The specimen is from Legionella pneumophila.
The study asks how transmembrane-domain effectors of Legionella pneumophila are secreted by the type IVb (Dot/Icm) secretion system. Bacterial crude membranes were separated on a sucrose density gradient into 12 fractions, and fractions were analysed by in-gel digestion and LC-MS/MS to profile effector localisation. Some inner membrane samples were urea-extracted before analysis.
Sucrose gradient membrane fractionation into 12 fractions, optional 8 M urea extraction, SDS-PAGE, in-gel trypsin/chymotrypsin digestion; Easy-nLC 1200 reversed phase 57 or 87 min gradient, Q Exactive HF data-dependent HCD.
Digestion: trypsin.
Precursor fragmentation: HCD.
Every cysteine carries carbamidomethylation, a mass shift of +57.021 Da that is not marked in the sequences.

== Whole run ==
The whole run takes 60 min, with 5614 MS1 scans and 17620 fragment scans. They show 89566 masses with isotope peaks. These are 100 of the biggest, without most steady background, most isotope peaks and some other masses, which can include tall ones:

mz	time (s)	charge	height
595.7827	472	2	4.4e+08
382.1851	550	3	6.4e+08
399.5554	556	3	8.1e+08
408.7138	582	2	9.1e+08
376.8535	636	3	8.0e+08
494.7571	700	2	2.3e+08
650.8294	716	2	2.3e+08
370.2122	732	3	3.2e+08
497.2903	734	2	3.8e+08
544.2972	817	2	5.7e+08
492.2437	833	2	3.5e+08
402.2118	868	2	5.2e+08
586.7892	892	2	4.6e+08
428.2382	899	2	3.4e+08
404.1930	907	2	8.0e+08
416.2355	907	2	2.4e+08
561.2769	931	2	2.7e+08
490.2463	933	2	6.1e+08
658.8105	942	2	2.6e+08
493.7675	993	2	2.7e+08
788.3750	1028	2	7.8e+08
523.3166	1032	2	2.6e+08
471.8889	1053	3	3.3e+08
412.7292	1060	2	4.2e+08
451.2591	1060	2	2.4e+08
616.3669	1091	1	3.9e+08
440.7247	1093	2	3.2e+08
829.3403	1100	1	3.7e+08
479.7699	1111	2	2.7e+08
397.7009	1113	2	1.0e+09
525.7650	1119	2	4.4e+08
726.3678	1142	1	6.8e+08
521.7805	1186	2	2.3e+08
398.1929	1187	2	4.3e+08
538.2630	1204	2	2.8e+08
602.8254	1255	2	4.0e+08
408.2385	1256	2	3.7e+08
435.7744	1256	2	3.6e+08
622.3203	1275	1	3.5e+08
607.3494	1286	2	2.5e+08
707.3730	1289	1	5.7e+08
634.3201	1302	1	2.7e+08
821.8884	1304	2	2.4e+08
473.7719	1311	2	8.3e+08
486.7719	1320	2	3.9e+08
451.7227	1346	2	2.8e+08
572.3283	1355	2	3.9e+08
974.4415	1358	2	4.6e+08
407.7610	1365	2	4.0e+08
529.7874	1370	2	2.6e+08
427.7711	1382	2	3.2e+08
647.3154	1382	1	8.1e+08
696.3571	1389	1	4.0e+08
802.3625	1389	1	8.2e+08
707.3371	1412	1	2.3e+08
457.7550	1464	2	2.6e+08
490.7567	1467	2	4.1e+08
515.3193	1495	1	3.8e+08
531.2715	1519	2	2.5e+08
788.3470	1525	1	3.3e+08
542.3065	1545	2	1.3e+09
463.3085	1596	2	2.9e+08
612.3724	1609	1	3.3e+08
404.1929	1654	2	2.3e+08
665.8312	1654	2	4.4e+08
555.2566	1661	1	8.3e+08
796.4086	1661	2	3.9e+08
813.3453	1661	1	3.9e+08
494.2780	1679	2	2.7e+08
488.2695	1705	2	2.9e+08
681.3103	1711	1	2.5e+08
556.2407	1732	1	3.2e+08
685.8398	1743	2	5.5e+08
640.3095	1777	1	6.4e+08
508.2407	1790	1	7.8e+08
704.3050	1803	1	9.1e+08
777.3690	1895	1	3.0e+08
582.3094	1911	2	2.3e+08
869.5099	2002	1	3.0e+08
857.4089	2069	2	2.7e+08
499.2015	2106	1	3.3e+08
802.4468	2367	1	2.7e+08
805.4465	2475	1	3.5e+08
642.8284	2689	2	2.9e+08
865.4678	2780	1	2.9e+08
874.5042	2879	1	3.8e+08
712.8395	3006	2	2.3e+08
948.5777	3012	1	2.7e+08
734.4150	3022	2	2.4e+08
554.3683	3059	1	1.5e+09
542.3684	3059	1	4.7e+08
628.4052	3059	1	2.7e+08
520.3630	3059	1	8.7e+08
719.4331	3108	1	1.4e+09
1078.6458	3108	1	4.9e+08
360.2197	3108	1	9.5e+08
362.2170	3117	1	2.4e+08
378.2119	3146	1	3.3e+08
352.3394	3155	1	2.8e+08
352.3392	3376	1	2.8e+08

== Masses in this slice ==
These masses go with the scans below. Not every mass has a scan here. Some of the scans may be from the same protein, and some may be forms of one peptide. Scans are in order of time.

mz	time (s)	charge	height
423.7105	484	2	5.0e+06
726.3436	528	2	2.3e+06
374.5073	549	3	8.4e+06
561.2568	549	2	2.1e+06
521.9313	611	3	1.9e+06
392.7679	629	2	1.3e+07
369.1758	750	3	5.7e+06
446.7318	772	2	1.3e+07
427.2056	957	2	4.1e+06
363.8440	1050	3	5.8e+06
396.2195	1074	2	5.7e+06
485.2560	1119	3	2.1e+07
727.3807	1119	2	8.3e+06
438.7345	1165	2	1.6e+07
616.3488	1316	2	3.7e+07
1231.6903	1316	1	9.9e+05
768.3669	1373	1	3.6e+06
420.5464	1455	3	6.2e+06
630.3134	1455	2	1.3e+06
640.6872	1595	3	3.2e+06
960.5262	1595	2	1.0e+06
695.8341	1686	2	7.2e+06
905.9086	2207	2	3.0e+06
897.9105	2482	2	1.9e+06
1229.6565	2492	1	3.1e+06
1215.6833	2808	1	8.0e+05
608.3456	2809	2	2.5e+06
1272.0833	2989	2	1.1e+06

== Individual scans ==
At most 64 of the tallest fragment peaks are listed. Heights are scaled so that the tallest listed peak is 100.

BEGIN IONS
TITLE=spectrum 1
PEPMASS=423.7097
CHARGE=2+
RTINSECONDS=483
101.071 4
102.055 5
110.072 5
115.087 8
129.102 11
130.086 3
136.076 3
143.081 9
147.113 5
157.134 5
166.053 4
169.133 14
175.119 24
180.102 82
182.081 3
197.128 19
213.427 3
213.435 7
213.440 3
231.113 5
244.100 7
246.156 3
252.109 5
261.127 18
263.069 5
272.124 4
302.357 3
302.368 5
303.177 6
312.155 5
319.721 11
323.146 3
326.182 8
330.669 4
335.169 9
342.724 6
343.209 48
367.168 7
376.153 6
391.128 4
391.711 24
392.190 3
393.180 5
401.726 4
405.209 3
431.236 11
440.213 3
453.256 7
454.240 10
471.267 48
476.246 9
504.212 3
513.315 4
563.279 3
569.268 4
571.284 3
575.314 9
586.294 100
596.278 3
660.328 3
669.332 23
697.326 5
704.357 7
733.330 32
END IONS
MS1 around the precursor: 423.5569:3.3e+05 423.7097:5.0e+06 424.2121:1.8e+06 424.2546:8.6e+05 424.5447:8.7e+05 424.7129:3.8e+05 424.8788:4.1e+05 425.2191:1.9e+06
Marked peaks:
ion	m/z
Q immonium	101.071
y1	175.119
b2-CH4SO	197.128
y2	246.156
b2	261.127
int(M[Oxidation]D)	263.069
b3-CH4SO	312.155
y3-NH3	326.182
y6-CH4SO++	335.169
y3	343.209
y6++	367.168
b3	376.153
int(M[Oxidation]DQ)	391.128
precursor-CH4SO++	391.711
b4-CH4SO	440.213
y4-H2O	453.256
y4-NH3	454.240
y4	471.267
b4	504.212
y5-NH3	569.268
y5	586.294
y6-CH4SO	669.332
y6	733.330
Candidates, best first:
* LM[Oxidation]DQPAR [very strong, 99%]

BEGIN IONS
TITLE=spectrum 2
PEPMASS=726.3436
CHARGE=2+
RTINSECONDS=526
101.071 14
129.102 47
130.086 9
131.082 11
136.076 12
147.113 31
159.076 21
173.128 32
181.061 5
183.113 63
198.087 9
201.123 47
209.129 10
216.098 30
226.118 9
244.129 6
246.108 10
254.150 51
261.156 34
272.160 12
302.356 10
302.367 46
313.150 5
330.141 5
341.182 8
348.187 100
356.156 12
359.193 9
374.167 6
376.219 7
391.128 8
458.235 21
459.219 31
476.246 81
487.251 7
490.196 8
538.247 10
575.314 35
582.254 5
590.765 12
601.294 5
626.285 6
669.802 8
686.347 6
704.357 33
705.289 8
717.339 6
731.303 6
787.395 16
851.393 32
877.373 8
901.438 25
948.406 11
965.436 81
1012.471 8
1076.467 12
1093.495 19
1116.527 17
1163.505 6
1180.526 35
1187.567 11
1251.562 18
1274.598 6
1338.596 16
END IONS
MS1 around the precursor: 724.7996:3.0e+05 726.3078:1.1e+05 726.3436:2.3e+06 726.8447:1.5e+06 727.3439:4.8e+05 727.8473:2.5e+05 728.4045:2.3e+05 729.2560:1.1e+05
Marked peaks:
ion	m/z
Q immonium	101.071
y1-H2O	129.102
y1-NH3	130.086
int(SA-CO)	131.082
y1	147.113
int(SA)	159.076
a2	173.128
b2-H2O	183.113
int(SQ-H2O)	198.087
b2	201.123
int(SQ)	216.098
y2-NH3	244.129
int(SAS)	246.108
b3-H2O	254.150
y2	261.156
b3	272.160
int(SQN)	330.141
b4-H2O	341.182
y3	348.187
b4	359.193
int(SASQ)	374.167
int(NM[Oxidation]E)	391.128
y4-H2O	458.235
y4-NH3	459.219
y4	476.246
b5	487.251
int(NM[Oxidation]EV)	490.196
y9-H2O++	538.247
y5	575.314
y10-NH3++	582.254
y10++	590.765
b6	601.294
y11++	626.285
y12++	669.802
y6-H2O	686.347
y6	704.357
precursor-H2O++	717.339
b7-NH3	731.303
y7-CH4SO	787.395
y7	851.393
b8	877.373
y8-CH4SO	901.438
y8-NH3	948.406
y8	965.436
y9-NH3	1076.467
y9	1093.495
y10-CH4SO	1116.527
y10-NH3	1163.505
y10	1180.526
y11-CH4SO	1187.567
y11	1251.562
y12-CH4SO	1274.598
y12	1338.596
Candidates, best first:
* ISASQNM[Oxidation]EVQSNK [very strong, 99%]

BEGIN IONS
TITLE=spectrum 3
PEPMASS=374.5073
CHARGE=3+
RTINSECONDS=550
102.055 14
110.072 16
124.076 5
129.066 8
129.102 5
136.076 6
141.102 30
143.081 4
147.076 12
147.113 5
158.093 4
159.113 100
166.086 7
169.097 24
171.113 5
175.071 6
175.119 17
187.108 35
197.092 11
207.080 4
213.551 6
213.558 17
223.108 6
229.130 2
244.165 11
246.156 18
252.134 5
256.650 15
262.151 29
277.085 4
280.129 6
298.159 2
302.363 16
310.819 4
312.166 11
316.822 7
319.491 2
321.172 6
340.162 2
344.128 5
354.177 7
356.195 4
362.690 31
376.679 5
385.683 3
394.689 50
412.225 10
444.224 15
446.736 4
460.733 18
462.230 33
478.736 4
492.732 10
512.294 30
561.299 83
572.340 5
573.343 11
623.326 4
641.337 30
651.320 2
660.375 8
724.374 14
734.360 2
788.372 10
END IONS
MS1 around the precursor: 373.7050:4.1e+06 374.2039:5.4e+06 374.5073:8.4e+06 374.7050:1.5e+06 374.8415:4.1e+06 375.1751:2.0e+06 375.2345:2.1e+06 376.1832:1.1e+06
Marked peaks:
ion	m/z
E immonium	102.055
H immonium	110.072
y1-NH3	158.093
y1	175.119
a2	207.080
y4++	256.650
y2	262.151
y5-H2O++	312.166
y5++	321.172
y6-CH4SO++	362.690
y6-H2O++	385.683
y6++	394.689
y7-CH4SO++	412.225
y7++	444.224
y8-H2O++	478.736
y4	512.294
y5-H2O	623.326
y5	641.337
y6-CH4SO	724.374
y6	788.372
Candidates, best first:
* M[Oxidation]SVM[Oxidation]EHLSR [very strong, 99%]

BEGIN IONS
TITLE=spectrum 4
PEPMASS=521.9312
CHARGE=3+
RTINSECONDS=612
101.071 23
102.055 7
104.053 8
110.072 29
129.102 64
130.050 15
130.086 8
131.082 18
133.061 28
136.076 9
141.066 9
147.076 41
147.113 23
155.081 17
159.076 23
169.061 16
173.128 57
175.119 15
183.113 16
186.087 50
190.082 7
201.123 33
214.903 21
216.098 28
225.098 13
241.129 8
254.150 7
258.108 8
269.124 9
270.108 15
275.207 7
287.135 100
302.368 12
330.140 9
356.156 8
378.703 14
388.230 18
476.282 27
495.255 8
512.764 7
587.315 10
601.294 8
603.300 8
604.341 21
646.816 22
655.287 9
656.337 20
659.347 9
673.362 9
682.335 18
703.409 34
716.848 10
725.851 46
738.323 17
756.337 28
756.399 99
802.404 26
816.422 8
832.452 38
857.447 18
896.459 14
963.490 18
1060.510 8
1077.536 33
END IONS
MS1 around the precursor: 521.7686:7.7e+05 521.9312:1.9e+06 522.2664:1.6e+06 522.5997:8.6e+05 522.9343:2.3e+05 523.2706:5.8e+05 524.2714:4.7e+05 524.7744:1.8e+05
Compared with scan 2, the neutral mass is about 112.10 Da heavier. Shared peaks include that scan's b2, b6 and y1. Moved by the same mass, divided by the ion's charge: scan 2's y7 to 963.490 (y8 here), y8 to 1077.536 (y9 here), y10++ to 646.816 (y11++ here), y11++ to 682.335 (y12++ here), y12++ to 725.851 (y13++ here).
Marked peaks:
ion	m/z
Q immonium	101.071
E immonium	102.055
M immonium	104.053
y1-H2O	129.102
y1-NH3	130.086
y1	147.113
a2	173.128
b2-H2O	183.113
b2	201.123
b3-H2O	254.150
int(ASQ-H2O)	269.124
y2	275.207
int(ASQ)	287.135
int(SQN)	330.140
y4	476.282
y5-NH3	587.315
b6	601.294
y10++	603.300
y5	604.341
y11++	646.816
y12++	682.335
y6	703.409
y13-H2O++	716.848
y13++	725.851
y7	832.452
y8	963.490
y9-NH3	1060.510
y9	1077.536
Candidates, best first:
* ISASQNMEVQSNKK [very strong, 99%]

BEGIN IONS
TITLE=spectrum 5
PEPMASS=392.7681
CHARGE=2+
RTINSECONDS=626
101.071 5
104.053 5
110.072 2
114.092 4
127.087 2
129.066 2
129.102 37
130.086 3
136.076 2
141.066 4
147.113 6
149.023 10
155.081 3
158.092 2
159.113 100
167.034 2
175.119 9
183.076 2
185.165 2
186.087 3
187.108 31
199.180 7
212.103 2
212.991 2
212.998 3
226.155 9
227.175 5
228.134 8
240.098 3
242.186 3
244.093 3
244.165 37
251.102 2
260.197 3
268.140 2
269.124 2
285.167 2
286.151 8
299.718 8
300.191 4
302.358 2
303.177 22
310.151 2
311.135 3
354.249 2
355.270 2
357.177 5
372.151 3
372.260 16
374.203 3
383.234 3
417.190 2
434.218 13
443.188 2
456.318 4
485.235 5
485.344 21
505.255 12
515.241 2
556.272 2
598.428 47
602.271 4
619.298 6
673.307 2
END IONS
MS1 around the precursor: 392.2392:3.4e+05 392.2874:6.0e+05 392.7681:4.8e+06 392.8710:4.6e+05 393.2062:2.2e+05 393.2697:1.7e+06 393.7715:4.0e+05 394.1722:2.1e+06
Marked peaks:
ion	m/z
y1-H2O	129.102
y1-NH3	130.086
y1	147.113
a2	159.113
b2	187.108
int(II-CO)	199.180
y2-H2O	226.155
int(II)	227.175
int(IK)	242.186
y2	244.165
y5++	299.718
b3	300.191
y3-H2O	354.249
int(IIK)	355.270
y3	372.260
y4	485.344
y5	598.428
Candidates, best first:
* SVIIKPK [strong, 95%]

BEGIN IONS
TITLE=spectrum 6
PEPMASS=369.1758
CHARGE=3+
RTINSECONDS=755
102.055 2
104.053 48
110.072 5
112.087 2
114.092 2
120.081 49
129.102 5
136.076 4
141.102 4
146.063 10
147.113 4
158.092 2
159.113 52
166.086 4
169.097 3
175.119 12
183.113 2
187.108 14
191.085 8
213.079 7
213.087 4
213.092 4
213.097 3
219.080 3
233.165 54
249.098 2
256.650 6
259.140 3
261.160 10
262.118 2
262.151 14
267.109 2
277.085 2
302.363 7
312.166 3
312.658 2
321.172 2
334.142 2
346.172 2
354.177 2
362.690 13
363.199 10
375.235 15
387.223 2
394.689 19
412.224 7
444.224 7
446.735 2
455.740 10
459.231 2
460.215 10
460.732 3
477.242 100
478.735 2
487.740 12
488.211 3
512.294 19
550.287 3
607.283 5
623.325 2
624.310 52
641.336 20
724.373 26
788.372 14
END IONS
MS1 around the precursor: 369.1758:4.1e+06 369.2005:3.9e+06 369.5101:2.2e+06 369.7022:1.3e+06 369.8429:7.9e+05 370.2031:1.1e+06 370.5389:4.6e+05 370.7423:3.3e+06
Compared with scan 3, this peptide measures about 15.99 Da lighter. Recurring here: scan 3's y2, y4, y4++, y5, y5++, y6, y6++ and y7++.
Marked peaks:
ion	m/z
E immonium	102.055
M immonium	104.053
H immonium	110.072
R-NH3 immonium	112.087
y1-NH3	158.092
y1	175.119
a2	191.085
b2	219.080
y4++	256.650
y2	262.151
y5-H2O++	312.166
y5-NH3++	312.658
y5++	321.172
int(SVM[Oxidation])	334.142
y6-CH4SO++	362.690
y3	375.235
y6++	394.689
y7-CH4SO++	412.224
y7++	444.224
y8-CH4SO++	455.740
y8-H2O++	478.735
y8++	487.740
y4	512.294
y5-H2O	623.325
y5-NH3	624.310
y5	641.336
y6-CH4SO	724.373
y6	788.372
Candidates, best first:
* MSVM[Oxidation]EHLSR [very strong, 99%]

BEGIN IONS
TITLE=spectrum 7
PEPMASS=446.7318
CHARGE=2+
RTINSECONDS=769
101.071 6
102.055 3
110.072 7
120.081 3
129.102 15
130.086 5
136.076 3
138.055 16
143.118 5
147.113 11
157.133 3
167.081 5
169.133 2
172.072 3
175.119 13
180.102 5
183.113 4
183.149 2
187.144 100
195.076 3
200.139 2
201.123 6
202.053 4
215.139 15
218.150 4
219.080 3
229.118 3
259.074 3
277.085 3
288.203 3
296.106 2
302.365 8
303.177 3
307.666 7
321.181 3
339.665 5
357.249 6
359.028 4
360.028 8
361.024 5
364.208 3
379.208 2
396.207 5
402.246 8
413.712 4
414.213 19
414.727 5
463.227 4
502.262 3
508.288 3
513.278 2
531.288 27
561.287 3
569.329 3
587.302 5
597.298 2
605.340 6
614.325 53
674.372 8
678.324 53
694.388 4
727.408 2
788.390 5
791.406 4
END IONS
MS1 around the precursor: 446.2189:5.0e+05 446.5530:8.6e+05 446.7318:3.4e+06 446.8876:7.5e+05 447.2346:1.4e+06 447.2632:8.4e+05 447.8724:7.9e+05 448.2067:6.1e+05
Marked peaks:
ion	m/z
E immonium	102.055
y1	175.119
a2	187.144
b2	215.139
int(M[Oxidation]E-H2O)	259.074
int(M[Oxidation]E)	277.085
y2	288.203
y5-CH4SO++	307.666
y5++	339.665
y6-CH4SO++	364.208
y6++	396.207
y3	402.246
y4-H2O	513.278
y4	531.288
y5-CH4SO	614.325
y5	678.324
y6-CH4SO	727.408
y6	791.406
Candidates, best first:
* TLM[Oxidation]ENIR [very strong, 99%]

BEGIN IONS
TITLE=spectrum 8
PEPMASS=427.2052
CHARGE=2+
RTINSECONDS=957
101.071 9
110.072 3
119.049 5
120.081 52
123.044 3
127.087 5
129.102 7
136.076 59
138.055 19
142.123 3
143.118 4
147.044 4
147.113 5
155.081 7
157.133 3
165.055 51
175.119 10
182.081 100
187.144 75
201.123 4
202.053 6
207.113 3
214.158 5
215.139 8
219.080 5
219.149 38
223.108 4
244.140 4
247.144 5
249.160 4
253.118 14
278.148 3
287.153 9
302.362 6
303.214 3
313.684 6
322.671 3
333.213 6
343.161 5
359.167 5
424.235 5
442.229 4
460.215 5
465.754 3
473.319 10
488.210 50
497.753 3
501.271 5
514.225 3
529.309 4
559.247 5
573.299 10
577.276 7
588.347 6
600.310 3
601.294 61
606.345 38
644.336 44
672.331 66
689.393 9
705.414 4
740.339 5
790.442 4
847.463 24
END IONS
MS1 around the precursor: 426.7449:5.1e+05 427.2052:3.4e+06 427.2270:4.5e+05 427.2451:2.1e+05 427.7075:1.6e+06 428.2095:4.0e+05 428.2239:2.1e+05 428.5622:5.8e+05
Marked peaks:
ion	m/z
Y immonium	136.076
y1	182.081
b2	244.140
y2	253.118
b3	359.167
a4	460.215
b4	488.210
a5	573.299
b5	601.294
a6	644.336
b6	672.331
Candidates, best first:
* SRDELAY [very strong, 98%]

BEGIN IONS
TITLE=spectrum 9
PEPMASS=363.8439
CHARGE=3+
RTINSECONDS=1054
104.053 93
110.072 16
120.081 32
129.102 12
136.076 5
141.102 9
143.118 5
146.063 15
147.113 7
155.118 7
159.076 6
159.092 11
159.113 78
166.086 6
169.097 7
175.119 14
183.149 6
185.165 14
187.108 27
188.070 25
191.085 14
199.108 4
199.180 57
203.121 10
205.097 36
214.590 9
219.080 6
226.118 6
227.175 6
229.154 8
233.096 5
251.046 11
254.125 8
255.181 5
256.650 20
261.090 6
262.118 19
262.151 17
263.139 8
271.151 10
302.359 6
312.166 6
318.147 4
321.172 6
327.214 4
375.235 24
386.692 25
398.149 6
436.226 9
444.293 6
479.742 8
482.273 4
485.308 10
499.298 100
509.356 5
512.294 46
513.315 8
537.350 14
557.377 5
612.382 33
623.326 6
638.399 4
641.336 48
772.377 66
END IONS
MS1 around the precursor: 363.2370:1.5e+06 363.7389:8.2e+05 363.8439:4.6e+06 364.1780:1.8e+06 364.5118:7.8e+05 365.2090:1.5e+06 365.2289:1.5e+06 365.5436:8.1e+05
Against scan 6, this peptide measures about 16.00 Da lighter. The peaks in common include scan 6's b2, y1, y2, y3, y4, y4++, y5 and y5++. Moved by the same mass, divided by the ion's charge: scan 6's y6 to 772.377, y6++ to 386.692, y7++ to 436.226, y8++ to 479.742.
Marked peaks:
ion	m/z
M immonium	104.053
H immonium	110.072
y1	175.119
a2	191.085
b2	219.080
y4++	256.650
y2	262.151
y5-H2O++	312.166
b3	318.147
y5++	321.172
y3	375.235
y6++	386.692
int(MEH)	398.149
y7++	436.226
y8++	479.742
y4	512.294
y5-H2O	623.326
y5	641.336
y6	772.377
Candidates, best first:
* MSVMEHLSR [very strong, 99%]

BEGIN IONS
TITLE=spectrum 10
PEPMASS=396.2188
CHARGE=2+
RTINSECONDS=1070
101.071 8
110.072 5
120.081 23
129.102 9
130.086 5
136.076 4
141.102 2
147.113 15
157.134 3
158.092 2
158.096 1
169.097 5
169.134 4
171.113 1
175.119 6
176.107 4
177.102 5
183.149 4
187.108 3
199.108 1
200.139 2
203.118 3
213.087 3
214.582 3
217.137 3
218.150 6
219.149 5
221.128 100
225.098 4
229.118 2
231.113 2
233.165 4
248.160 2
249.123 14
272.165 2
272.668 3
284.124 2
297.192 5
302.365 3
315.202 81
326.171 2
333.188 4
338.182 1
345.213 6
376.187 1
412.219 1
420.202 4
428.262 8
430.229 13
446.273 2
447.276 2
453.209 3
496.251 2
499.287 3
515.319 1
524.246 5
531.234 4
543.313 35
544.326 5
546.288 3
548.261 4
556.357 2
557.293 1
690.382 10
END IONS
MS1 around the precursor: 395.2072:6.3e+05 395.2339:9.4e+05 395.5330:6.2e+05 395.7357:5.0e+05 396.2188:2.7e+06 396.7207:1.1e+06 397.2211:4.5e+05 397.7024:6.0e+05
Marked peaks:
ion	m/z
F immonium	120.081
y1-H2O	129.102
y1-NH3	130.086
int(PA-CO)	141.102
y1	147.113
int(PA)	169.097
y2-H2O	200.139
int(DP)	213.087
y2	218.150
a2	221.128
int(ID)	229.118
b2-H2O	231.113
b2	249.123
int(DPA)	284.124
y3-H2O	297.192
y3	315.202
int(IDP)	326.171
int(FID)	376.187
y4-H2O	412.219
y4	430.229
y5	543.313
y6	690.382
Candidates, best first:
* TFIDPAK [very strong, 99%]

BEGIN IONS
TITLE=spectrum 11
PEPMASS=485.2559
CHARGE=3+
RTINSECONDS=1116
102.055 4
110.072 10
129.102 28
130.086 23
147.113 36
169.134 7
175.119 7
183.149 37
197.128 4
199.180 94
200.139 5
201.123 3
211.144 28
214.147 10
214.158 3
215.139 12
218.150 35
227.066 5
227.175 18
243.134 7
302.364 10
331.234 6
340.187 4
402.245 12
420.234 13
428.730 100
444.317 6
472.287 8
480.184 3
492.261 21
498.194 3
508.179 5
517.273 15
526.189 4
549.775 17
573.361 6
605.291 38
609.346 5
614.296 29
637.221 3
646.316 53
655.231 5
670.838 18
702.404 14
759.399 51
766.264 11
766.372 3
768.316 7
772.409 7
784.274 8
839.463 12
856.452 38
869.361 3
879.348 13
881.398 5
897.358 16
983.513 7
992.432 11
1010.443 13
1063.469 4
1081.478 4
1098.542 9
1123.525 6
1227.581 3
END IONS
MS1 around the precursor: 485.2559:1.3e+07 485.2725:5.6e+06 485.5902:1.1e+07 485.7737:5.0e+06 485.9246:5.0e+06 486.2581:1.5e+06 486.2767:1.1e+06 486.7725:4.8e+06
Marked peaks:
ion	m/z
E immonium	102.055
H immonium	110.072
y1-H2O	129.102
y1-NH3	130.086
y1	147.113
a2	199.180
y2-H2O	200.139
y2-NH3	201.123
y4-NH3++	214.147
int(IE-CO)	215.139
y2	218.150
b2	227.175
int(IE)	243.134
y3	331.234
y7++	420.234
y4	444.317
y9++	492.261
y10++	549.775
y5	573.361
y11-H2O++	605.291
y11++	614.296
y12++	670.838
y6	702.404
y7	839.463
b8	881.398
y9	983.513
b9-H2O	992.432
b9	1010.443
y10	1098.542
b10	1123.525
y11	1227.581
Candidates, best first:
* IIEDGSHEELLAK [very strong, 99%]

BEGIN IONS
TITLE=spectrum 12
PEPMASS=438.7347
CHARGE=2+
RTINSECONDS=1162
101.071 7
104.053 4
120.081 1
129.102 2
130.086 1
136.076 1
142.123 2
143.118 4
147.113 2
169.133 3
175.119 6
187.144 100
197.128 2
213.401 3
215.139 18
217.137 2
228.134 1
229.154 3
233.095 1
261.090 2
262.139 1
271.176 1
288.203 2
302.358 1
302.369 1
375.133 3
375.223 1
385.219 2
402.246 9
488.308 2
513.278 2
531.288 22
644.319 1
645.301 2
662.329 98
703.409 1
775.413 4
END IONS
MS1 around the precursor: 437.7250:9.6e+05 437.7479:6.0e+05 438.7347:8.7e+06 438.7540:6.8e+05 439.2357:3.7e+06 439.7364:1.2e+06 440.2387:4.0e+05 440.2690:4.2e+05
Relative to scan 7, this peptide measures about 15.99 Da lighter. The peaks in common include scan 7's b2, y1, y2, y3 and y4. Moved by the same mass: scan 7's y5 to 662.329, y6 to 775.413.
Marked peaks:
ion	m/z
M immonium	104.053
y1	175.119
a2	187.144
b2-H2O	197.128
b2	215.139
int(NI)	228.134
int(ME-CO)	233.095
int(ME)	261.090
y2-NH3	271.176
y2	288.203
int(MEN)	375.133
y3-NH3	385.219
y3	402.246
y4-H2O	513.278
y4	531.288
y5-H2O	644.319
y5-NH3	645.301
y5	662.329
y6	775.413
Candidates, best first:
* TLMENIR [very strong, 99%]

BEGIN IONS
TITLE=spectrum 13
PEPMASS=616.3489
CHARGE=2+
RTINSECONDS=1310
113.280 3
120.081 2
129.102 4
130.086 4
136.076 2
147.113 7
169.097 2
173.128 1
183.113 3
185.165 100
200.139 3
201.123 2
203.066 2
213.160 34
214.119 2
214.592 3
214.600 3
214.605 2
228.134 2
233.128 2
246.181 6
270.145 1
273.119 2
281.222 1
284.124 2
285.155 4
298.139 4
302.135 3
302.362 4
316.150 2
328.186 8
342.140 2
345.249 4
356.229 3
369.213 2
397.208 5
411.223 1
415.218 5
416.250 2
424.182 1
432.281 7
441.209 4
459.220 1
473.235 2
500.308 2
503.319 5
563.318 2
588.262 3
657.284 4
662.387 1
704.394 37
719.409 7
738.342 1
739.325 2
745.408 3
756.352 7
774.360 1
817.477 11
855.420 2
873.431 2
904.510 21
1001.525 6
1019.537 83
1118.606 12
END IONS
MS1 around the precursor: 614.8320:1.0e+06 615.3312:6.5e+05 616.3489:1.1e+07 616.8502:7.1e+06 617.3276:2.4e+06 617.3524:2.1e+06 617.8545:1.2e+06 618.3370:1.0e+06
Marked peaks:
ion	m/z
y1-H2O	129.102
y1-NH3	130.086
y1	147.113
int(SL-CO)	173.128
int(SL-H2O)	183.113
a2	185.165
int(SL)	201.123
int(DS)	203.066
b2	213.160
y2	246.181
int(SNA)	273.119
int(VDS-H2O)	284.124
int(DSL-H2O)	298.139
int(VDS)	302.135
int(DSL)	316.150
b3	328.186
y3	345.249
b4-H2O	397.208
b4	415.218
y4	432.281
y5	503.319
y7	704.394
y8	817.477
y9	904.510
y10-H2O	1001.525
y10	1019.537
y11	1118.606
Candidates, best first:
* IVDSLSNASVVK [very strong, 99%]

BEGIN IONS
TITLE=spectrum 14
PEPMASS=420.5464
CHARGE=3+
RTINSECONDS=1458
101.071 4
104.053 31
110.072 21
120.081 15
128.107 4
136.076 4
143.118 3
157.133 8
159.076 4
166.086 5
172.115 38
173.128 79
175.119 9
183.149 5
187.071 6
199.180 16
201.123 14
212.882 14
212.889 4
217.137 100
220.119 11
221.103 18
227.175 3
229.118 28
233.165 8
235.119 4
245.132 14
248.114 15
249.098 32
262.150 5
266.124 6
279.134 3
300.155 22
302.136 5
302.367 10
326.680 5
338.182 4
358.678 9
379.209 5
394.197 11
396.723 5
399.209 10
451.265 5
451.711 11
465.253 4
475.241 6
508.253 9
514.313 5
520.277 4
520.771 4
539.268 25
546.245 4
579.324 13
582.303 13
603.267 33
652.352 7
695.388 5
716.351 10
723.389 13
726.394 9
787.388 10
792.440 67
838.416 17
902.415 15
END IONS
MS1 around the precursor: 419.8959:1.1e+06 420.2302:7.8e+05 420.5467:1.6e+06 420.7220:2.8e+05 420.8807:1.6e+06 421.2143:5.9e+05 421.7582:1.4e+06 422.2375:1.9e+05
Marked peaks:
ion	m/z
M immonium	104.053
H immonium	110.072
y1	175.119
a2	217.137
b2	245.132
y2	262.150
int(IDA)	300.155
y5++	302.136
y6-CH4SO++	326.680
y6++	358.678
y7++	394.197
y3	399.209
y8++	451.711
y9++	508.253
y5-CH4SO	539.268
y4	546.245
y5	603.267
y6-CH4SO	652.352
y6	716.351
y7-CH4SO	723.389
y7	787.388
y8-CH4SO	838.416
y8	902.415
Candidates, best first:
* MIIDALGM[Oxidation]HSR [very strong, 99%]

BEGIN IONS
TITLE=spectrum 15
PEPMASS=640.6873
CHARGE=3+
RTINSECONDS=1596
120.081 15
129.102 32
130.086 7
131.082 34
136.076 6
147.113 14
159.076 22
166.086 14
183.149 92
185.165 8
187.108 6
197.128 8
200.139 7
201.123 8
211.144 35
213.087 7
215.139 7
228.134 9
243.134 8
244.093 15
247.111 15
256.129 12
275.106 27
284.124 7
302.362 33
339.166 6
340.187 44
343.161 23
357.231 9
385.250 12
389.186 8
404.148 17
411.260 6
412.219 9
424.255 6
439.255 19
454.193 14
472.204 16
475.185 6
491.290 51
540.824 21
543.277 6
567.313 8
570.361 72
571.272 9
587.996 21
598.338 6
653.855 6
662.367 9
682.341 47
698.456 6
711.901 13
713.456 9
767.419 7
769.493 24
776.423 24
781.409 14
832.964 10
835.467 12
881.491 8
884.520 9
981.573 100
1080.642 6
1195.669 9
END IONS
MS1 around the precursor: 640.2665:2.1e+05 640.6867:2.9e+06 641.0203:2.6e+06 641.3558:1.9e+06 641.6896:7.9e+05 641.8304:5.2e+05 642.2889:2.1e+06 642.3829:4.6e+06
Marked peaks:
ion	m/z
y1-H2O	129.102
y1-NH3	130.086
a2	131.082
y1	147.113
b2	159.076
int(PI-CO)	183.149
int(VP)	197.128
int(AK)	200.139
int(PI)	211.144
int(PD)	213.087
int(IE-CO)	215.139
a3	228.134
int(IE)	243.134
int(QD)	244.093
b3	256.129
int(PDA)	284.124
int(PIE)	340.187
int(VQD)	343.161
y7++	385.250
int(PDAK)	412.219
int(PLNV)	424.255
int(PIEV)	439.255
int(EVQD)	472.204
y9++	491.290
y10++	540.824
int(PIEVQ)	567.313
y5	570.361
y16+++	587.996
y11++	598.338
y12-NH3++	653.855
y12++	662.367
int(PIEVQD)	682.341
y6	698.456
y13++	711.901
y14-H2O++	767.419
y7	769.493
y14++	776.423
y15++	832.964
y16++	881.491
y8	884.520
y9	981.573
y10	1080.642
y11	1195.669
Candidates, best first:
* SAPIEVQDVPDAKPLNVK [very strong, 99%]

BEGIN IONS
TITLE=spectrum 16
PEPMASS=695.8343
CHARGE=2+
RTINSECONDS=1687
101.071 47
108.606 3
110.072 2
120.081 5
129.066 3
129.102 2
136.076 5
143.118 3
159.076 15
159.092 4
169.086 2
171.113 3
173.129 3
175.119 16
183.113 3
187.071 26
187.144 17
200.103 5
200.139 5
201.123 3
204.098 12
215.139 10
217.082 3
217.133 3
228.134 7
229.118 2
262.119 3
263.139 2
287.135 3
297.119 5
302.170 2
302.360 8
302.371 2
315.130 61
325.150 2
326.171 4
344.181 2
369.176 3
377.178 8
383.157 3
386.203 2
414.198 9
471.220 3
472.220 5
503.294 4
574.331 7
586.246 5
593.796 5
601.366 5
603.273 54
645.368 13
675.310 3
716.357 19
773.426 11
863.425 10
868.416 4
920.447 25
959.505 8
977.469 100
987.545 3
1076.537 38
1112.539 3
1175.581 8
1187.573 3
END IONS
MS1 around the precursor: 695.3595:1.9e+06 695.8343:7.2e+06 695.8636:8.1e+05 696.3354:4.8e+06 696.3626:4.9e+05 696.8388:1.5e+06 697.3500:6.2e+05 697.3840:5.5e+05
Marked peaks:
ion	m/z
Q immonium	101.071
F immonium	120.081
a2	159.076
y1	175.119
b2	187.071
int(AQ)	200.103
int(QV-CO)	200.139
int(ES)	217.082
int(QV)	228.134
int(GGF)	262.119
a3	287.135
b3-H2O	297.119
b3	315.130
y3	377.178
a4	386.203
b4	414.198
b5	471.220
y5-NH3	586.246
y11-H2O++	593.796
y5	603.273
b7	675.310
y6	716.357
y7	863.425
b9-NH3	868.416
y8	920.447
y9	977.469
y10	1076.537
y11-NH3	1187.573
Candidates, best first:
* DAQVGGFLPESDR [very strong, 99%]

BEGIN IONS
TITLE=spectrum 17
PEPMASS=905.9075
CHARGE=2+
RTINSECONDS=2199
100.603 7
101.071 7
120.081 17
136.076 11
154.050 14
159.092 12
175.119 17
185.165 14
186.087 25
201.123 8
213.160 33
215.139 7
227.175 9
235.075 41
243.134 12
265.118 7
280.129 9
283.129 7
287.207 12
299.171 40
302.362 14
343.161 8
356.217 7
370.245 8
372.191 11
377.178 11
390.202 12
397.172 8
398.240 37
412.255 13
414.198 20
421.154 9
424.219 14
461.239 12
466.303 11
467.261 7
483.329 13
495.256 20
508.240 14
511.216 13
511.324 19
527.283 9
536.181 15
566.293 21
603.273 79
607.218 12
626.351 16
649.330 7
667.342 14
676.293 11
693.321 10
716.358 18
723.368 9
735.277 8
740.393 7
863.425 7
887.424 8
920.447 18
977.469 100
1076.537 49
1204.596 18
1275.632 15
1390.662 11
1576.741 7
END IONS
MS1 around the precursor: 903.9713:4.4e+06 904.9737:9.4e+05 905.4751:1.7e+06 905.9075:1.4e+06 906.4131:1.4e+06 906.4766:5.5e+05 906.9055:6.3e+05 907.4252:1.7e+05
Against scan 16, the neutral mass is about 420.15 Da heavier. Shared peaks include that scan's y1, y3, y5, y6, y7, y8, y9 and y10. Moved by the same mass: scan 16's b2 to 607.218 (b5 here), b3 to 735.277 (b6 here).
Marked peaks:
ion	m/z
Q immonium	101.071
F immonium	120.081
W immonium	159.092
y1	175.119
b2	235.075
int(AQV)	299.171
y3	377.178
int(DAQV)	414.198
b3	421.154
b4	536.181
y5	603.273
b5	607.218
y6	716.358
b6	735.277
y7	863.425
y8	920.447
y9	977.469
y10	1076.537
y11	1204.596
y12	1275.632
y13	1390.662
y14	1576.741
Candidates, best first:
* SM[Oxidation]WDAQVGGFLPESDR [very strong, 99%]

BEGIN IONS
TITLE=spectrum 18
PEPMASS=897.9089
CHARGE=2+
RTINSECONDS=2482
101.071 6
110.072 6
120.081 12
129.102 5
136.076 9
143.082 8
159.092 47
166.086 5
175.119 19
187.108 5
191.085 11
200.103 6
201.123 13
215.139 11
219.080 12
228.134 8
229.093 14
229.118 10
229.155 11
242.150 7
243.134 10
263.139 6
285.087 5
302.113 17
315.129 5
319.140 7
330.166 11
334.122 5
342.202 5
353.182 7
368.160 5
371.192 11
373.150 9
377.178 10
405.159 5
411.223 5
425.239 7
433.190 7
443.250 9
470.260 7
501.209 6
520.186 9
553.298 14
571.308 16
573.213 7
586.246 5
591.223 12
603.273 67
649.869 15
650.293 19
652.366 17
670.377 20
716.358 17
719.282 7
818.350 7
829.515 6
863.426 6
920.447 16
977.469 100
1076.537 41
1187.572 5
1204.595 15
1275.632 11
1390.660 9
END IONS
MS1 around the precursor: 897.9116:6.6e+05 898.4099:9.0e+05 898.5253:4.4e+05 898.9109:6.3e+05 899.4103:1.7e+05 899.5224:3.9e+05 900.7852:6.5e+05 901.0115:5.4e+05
Relative to scan 17, the neutral mass is about 16.00 Da lighter. Recurring here: scan 17's y6, y7, y8, y9, y10, y11, y12 and y13. Moved by the same mass: that scan's b2 to 219.080, b3 to 405.159, b4 to 520.186, b5 to 591.223, b6 to 719.282.
Marked peaks:
ion	m/z
Q immonium	101.071
F immonium	120.081
W immonium	159.092
y1	175.119
a2	191.085
int(AQ)	200.103
b2	219.080
int(QV)	228.134
int(WD)	302.113
int(DAQ)	315.129
int(WDA)	373.150
y3	377.178
b3	405.159
int(WDAQ)	501.209
b4	520.186
b5-H2O	573.213
y5-NH3	586.246
b5	591.223
y5	603.273
y6	716.358
b6	719.282
b7	818.350
y7	863.426
y8	920.447
y9	977.469
y10	1076.537
y11-NH3	1187.572
y11	1204.595
y12	1275.632
y13	1390.660
Candidates, best first:
* SMWDAQVGGFLPESDR [very strong, 99%]

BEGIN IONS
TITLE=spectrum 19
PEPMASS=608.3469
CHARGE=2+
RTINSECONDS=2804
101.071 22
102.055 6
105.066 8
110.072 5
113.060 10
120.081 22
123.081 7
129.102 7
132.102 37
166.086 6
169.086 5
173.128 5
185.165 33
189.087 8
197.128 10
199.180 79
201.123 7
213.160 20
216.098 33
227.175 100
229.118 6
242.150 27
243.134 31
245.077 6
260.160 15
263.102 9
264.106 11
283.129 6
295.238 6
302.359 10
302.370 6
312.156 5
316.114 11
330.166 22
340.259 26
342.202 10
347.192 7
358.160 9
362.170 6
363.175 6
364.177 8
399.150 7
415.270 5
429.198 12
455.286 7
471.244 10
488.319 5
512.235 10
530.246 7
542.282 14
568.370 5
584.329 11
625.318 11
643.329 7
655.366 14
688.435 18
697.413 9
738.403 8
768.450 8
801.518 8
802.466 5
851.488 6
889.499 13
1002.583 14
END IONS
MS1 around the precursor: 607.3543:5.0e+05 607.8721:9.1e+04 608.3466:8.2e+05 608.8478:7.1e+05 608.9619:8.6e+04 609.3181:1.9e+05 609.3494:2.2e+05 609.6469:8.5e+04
Marked peaks:
ion	m/z
Q immonium	101.071
E immonium	102.055
y1	132.102
a2	199.180
b2	227.175
y2-H2O	242.150
y2-NH3	243.134
y2	260.160
int(DEA)	316.114
y3-NH3	330.166
b3	340.259
int(ILD)	342.202
y3	347.192
int(LDE)	358.160
int(LDEA)	429.198
int(LILD)	455.286
int(ILDE)	471.244
b5	568.370
b6	697.413
b7	768.450
b8-H2O	851.488
Candidates, best first:
* ILILDEATSQL [very strong, 99%]

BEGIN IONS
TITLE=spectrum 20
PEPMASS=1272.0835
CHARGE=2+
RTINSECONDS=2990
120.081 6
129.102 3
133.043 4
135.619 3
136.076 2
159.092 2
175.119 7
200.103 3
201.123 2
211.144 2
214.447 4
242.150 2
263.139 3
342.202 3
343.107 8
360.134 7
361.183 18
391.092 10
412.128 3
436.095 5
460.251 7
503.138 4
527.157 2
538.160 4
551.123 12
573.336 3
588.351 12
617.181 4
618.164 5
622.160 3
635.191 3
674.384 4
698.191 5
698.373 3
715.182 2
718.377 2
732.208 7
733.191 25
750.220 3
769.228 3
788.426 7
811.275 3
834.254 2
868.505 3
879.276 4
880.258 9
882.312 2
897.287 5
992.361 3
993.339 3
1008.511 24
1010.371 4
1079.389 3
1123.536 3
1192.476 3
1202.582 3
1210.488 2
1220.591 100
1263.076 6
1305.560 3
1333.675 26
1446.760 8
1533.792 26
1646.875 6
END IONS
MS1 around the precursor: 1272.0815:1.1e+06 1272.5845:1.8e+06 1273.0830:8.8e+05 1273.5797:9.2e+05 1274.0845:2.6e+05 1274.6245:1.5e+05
Marked peaks:
ion	m/z
F immonium	120.081
C(cam) immonium	133.043
Y immonium	136.076
y1	175.119
b2	200.103
int(IS)	201.123
int(LP)	211.144
b3-NH3	343.107
b3	360.134
y3	361.183
int(CDD)	391.092
int(CCD)	436.095
y4	460.251
b4-NH3	503.138
int(CDDF)	538.160
int(CCDD)	551.123
y5	573.336
b5-H2O	617.181
b5-NH3	618.164
b5	635.191
y6	674.384
b6-H2O	732.208
b6-NH3	733.191
b6	750.220
y7	788.426
b7-H2O	879.276
b7-NH3	880.258
b7	897.287
b8-H2O	992.361
b8-NH3	993.339
y9	1008.511
b8	1010.371
b9-H2O	1079.389
y10	1123.536
b10-H2O	1192.476
y11-H2O	1202.582
b10	1210.488
y11	1220.591
precursor-H2O++	1263.076
b11-H2O	1305.560
y12	1333.675
y13	1446.760
y14	1533.792
y15	1646.875
Candidates, best first:
* QACCDDFISLLPDGYNTLVGER [very strong, 99%]

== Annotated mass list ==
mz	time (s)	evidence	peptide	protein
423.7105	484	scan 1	LM[Oxidation]DQPAR	UPF0114 protein C3928_09480 (A0A0C9NXX9)
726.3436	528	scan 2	ISASQNM[Oxidation]EVQSNK	ABC transporter ATP-binding protein (A0AAN5T0K1)
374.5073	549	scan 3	M[Oxidation]SVM[Oxidation]EHLSR	ABC transporter ATP-binding protein (A0AAN5T0K1)
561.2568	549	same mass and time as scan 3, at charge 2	M[Oxidation]SVM[Oxidation]EHLSR	ABC transporter ATP-binding protein (A0AAN5T0K1)
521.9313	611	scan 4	ISASQNMEVQSNKK	ABC transporter ATP-binding protein (A0AAN5T0K1)
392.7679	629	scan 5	SVIIKPK	ABC transporter ATP-binding protein (A0AAN5T0K1)
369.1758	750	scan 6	MSVM[Oxidation]EHLSR	ABC transporter ATP-binding protein (A0AAN5T0K1)
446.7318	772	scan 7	TLM[Oxidation]ENIR	ABC transporter ATP-binding protein (A0AAN5T0K1)
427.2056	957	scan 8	SRDELAY	ABC transporter ATP-binding protein (A0AAN5T0K1)
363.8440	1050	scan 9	MSVMEHLSR	ABC transporter ATP-binding protein (A0AAN5T0K1)
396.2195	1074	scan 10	TFIDPAK	UPF0114 protein C3928_09480 (A0A0C9NXX9)
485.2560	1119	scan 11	IIEDGSHEELLAK	ABC transporter ATP-binding protein (A0AAN5T0K1)
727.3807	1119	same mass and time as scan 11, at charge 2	IIEDGSHEELLAK	ABC transporter ATP-binding protein (A0AAN5T0K1)
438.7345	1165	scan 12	TLMENIR	ABC transporter ATP-binding protein (A0AAN5T0K1)
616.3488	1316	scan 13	IVDSLSNASVVK	ABC transporter ATP-binding protein (A0AAN5T0K1)
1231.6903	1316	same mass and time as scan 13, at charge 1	IVDSLSNASVVK	ABC transporter ATP-binding protein (A0AAN5T0K1)
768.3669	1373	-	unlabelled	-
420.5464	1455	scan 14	MIIDALGM[Oxidation]HSR	ABC transporter ATP-binding protein (A0AAN5T0K1)
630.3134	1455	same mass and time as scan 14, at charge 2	MIIDALGM[Oxidation]HSR	ABC transporter ATP-binding protein (A0AAN5T0K1)
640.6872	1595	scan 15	SAPIEVQDVPDAKPLNVK	ABC transporter ATP-binding protein (A0AAN5T0K1)
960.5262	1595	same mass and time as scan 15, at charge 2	SAPIEVQDVPDAKPLNVK	ABC transporter ATP-binding protein (A0AAN5T0K1)
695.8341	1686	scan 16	DAQVGGFLPESDR	ABC transporter ATP-binding protein (A0AAN5T0K1)
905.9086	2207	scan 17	SM[Oxidation]WDAQVGGFLPESDR	ABC transporter ATP-binding protein (A0AAN5T0K1)
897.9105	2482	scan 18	SMWDAQVGGFLPESDR	ABC transporter ATP-binding protein (A0AAN5T0K1)
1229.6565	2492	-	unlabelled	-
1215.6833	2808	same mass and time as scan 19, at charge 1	ILILDEATSQL	ABC transporter ATP-binding protein (A0AAN5T0K1)
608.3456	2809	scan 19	ILILDEATSQL	ABC transporter ATP-binding protein (A0AAN5T0K1)
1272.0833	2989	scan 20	QACCDDFISLLPDGYNTLVGER	ABC transporter ATP-binding protein (A0AAN5T0K1)

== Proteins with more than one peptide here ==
- Scans 1 and 10: 2 peptides of UPF0114 protein C3928_09480 (C3928_09480, A0A0C9NXX9). These scans cover residues 127-133 and 162-168 of its 175 residues.
- Scans 2, 3, 4, 5, 6, 7, 8, 9, 11, 12, 13, 14, 15, 16, 17, 18, 19 and 20: 14 peptides of ABC transporter ATP-binding protein (JBJ86_02285, A0AAN5T0K1). These scans cover residues 58-68, 114-122, 219-230, 235-255, 335-352, 376-382, 445-451, 468-489, 513-523, 568-580 and 586-601 of its 608 residues.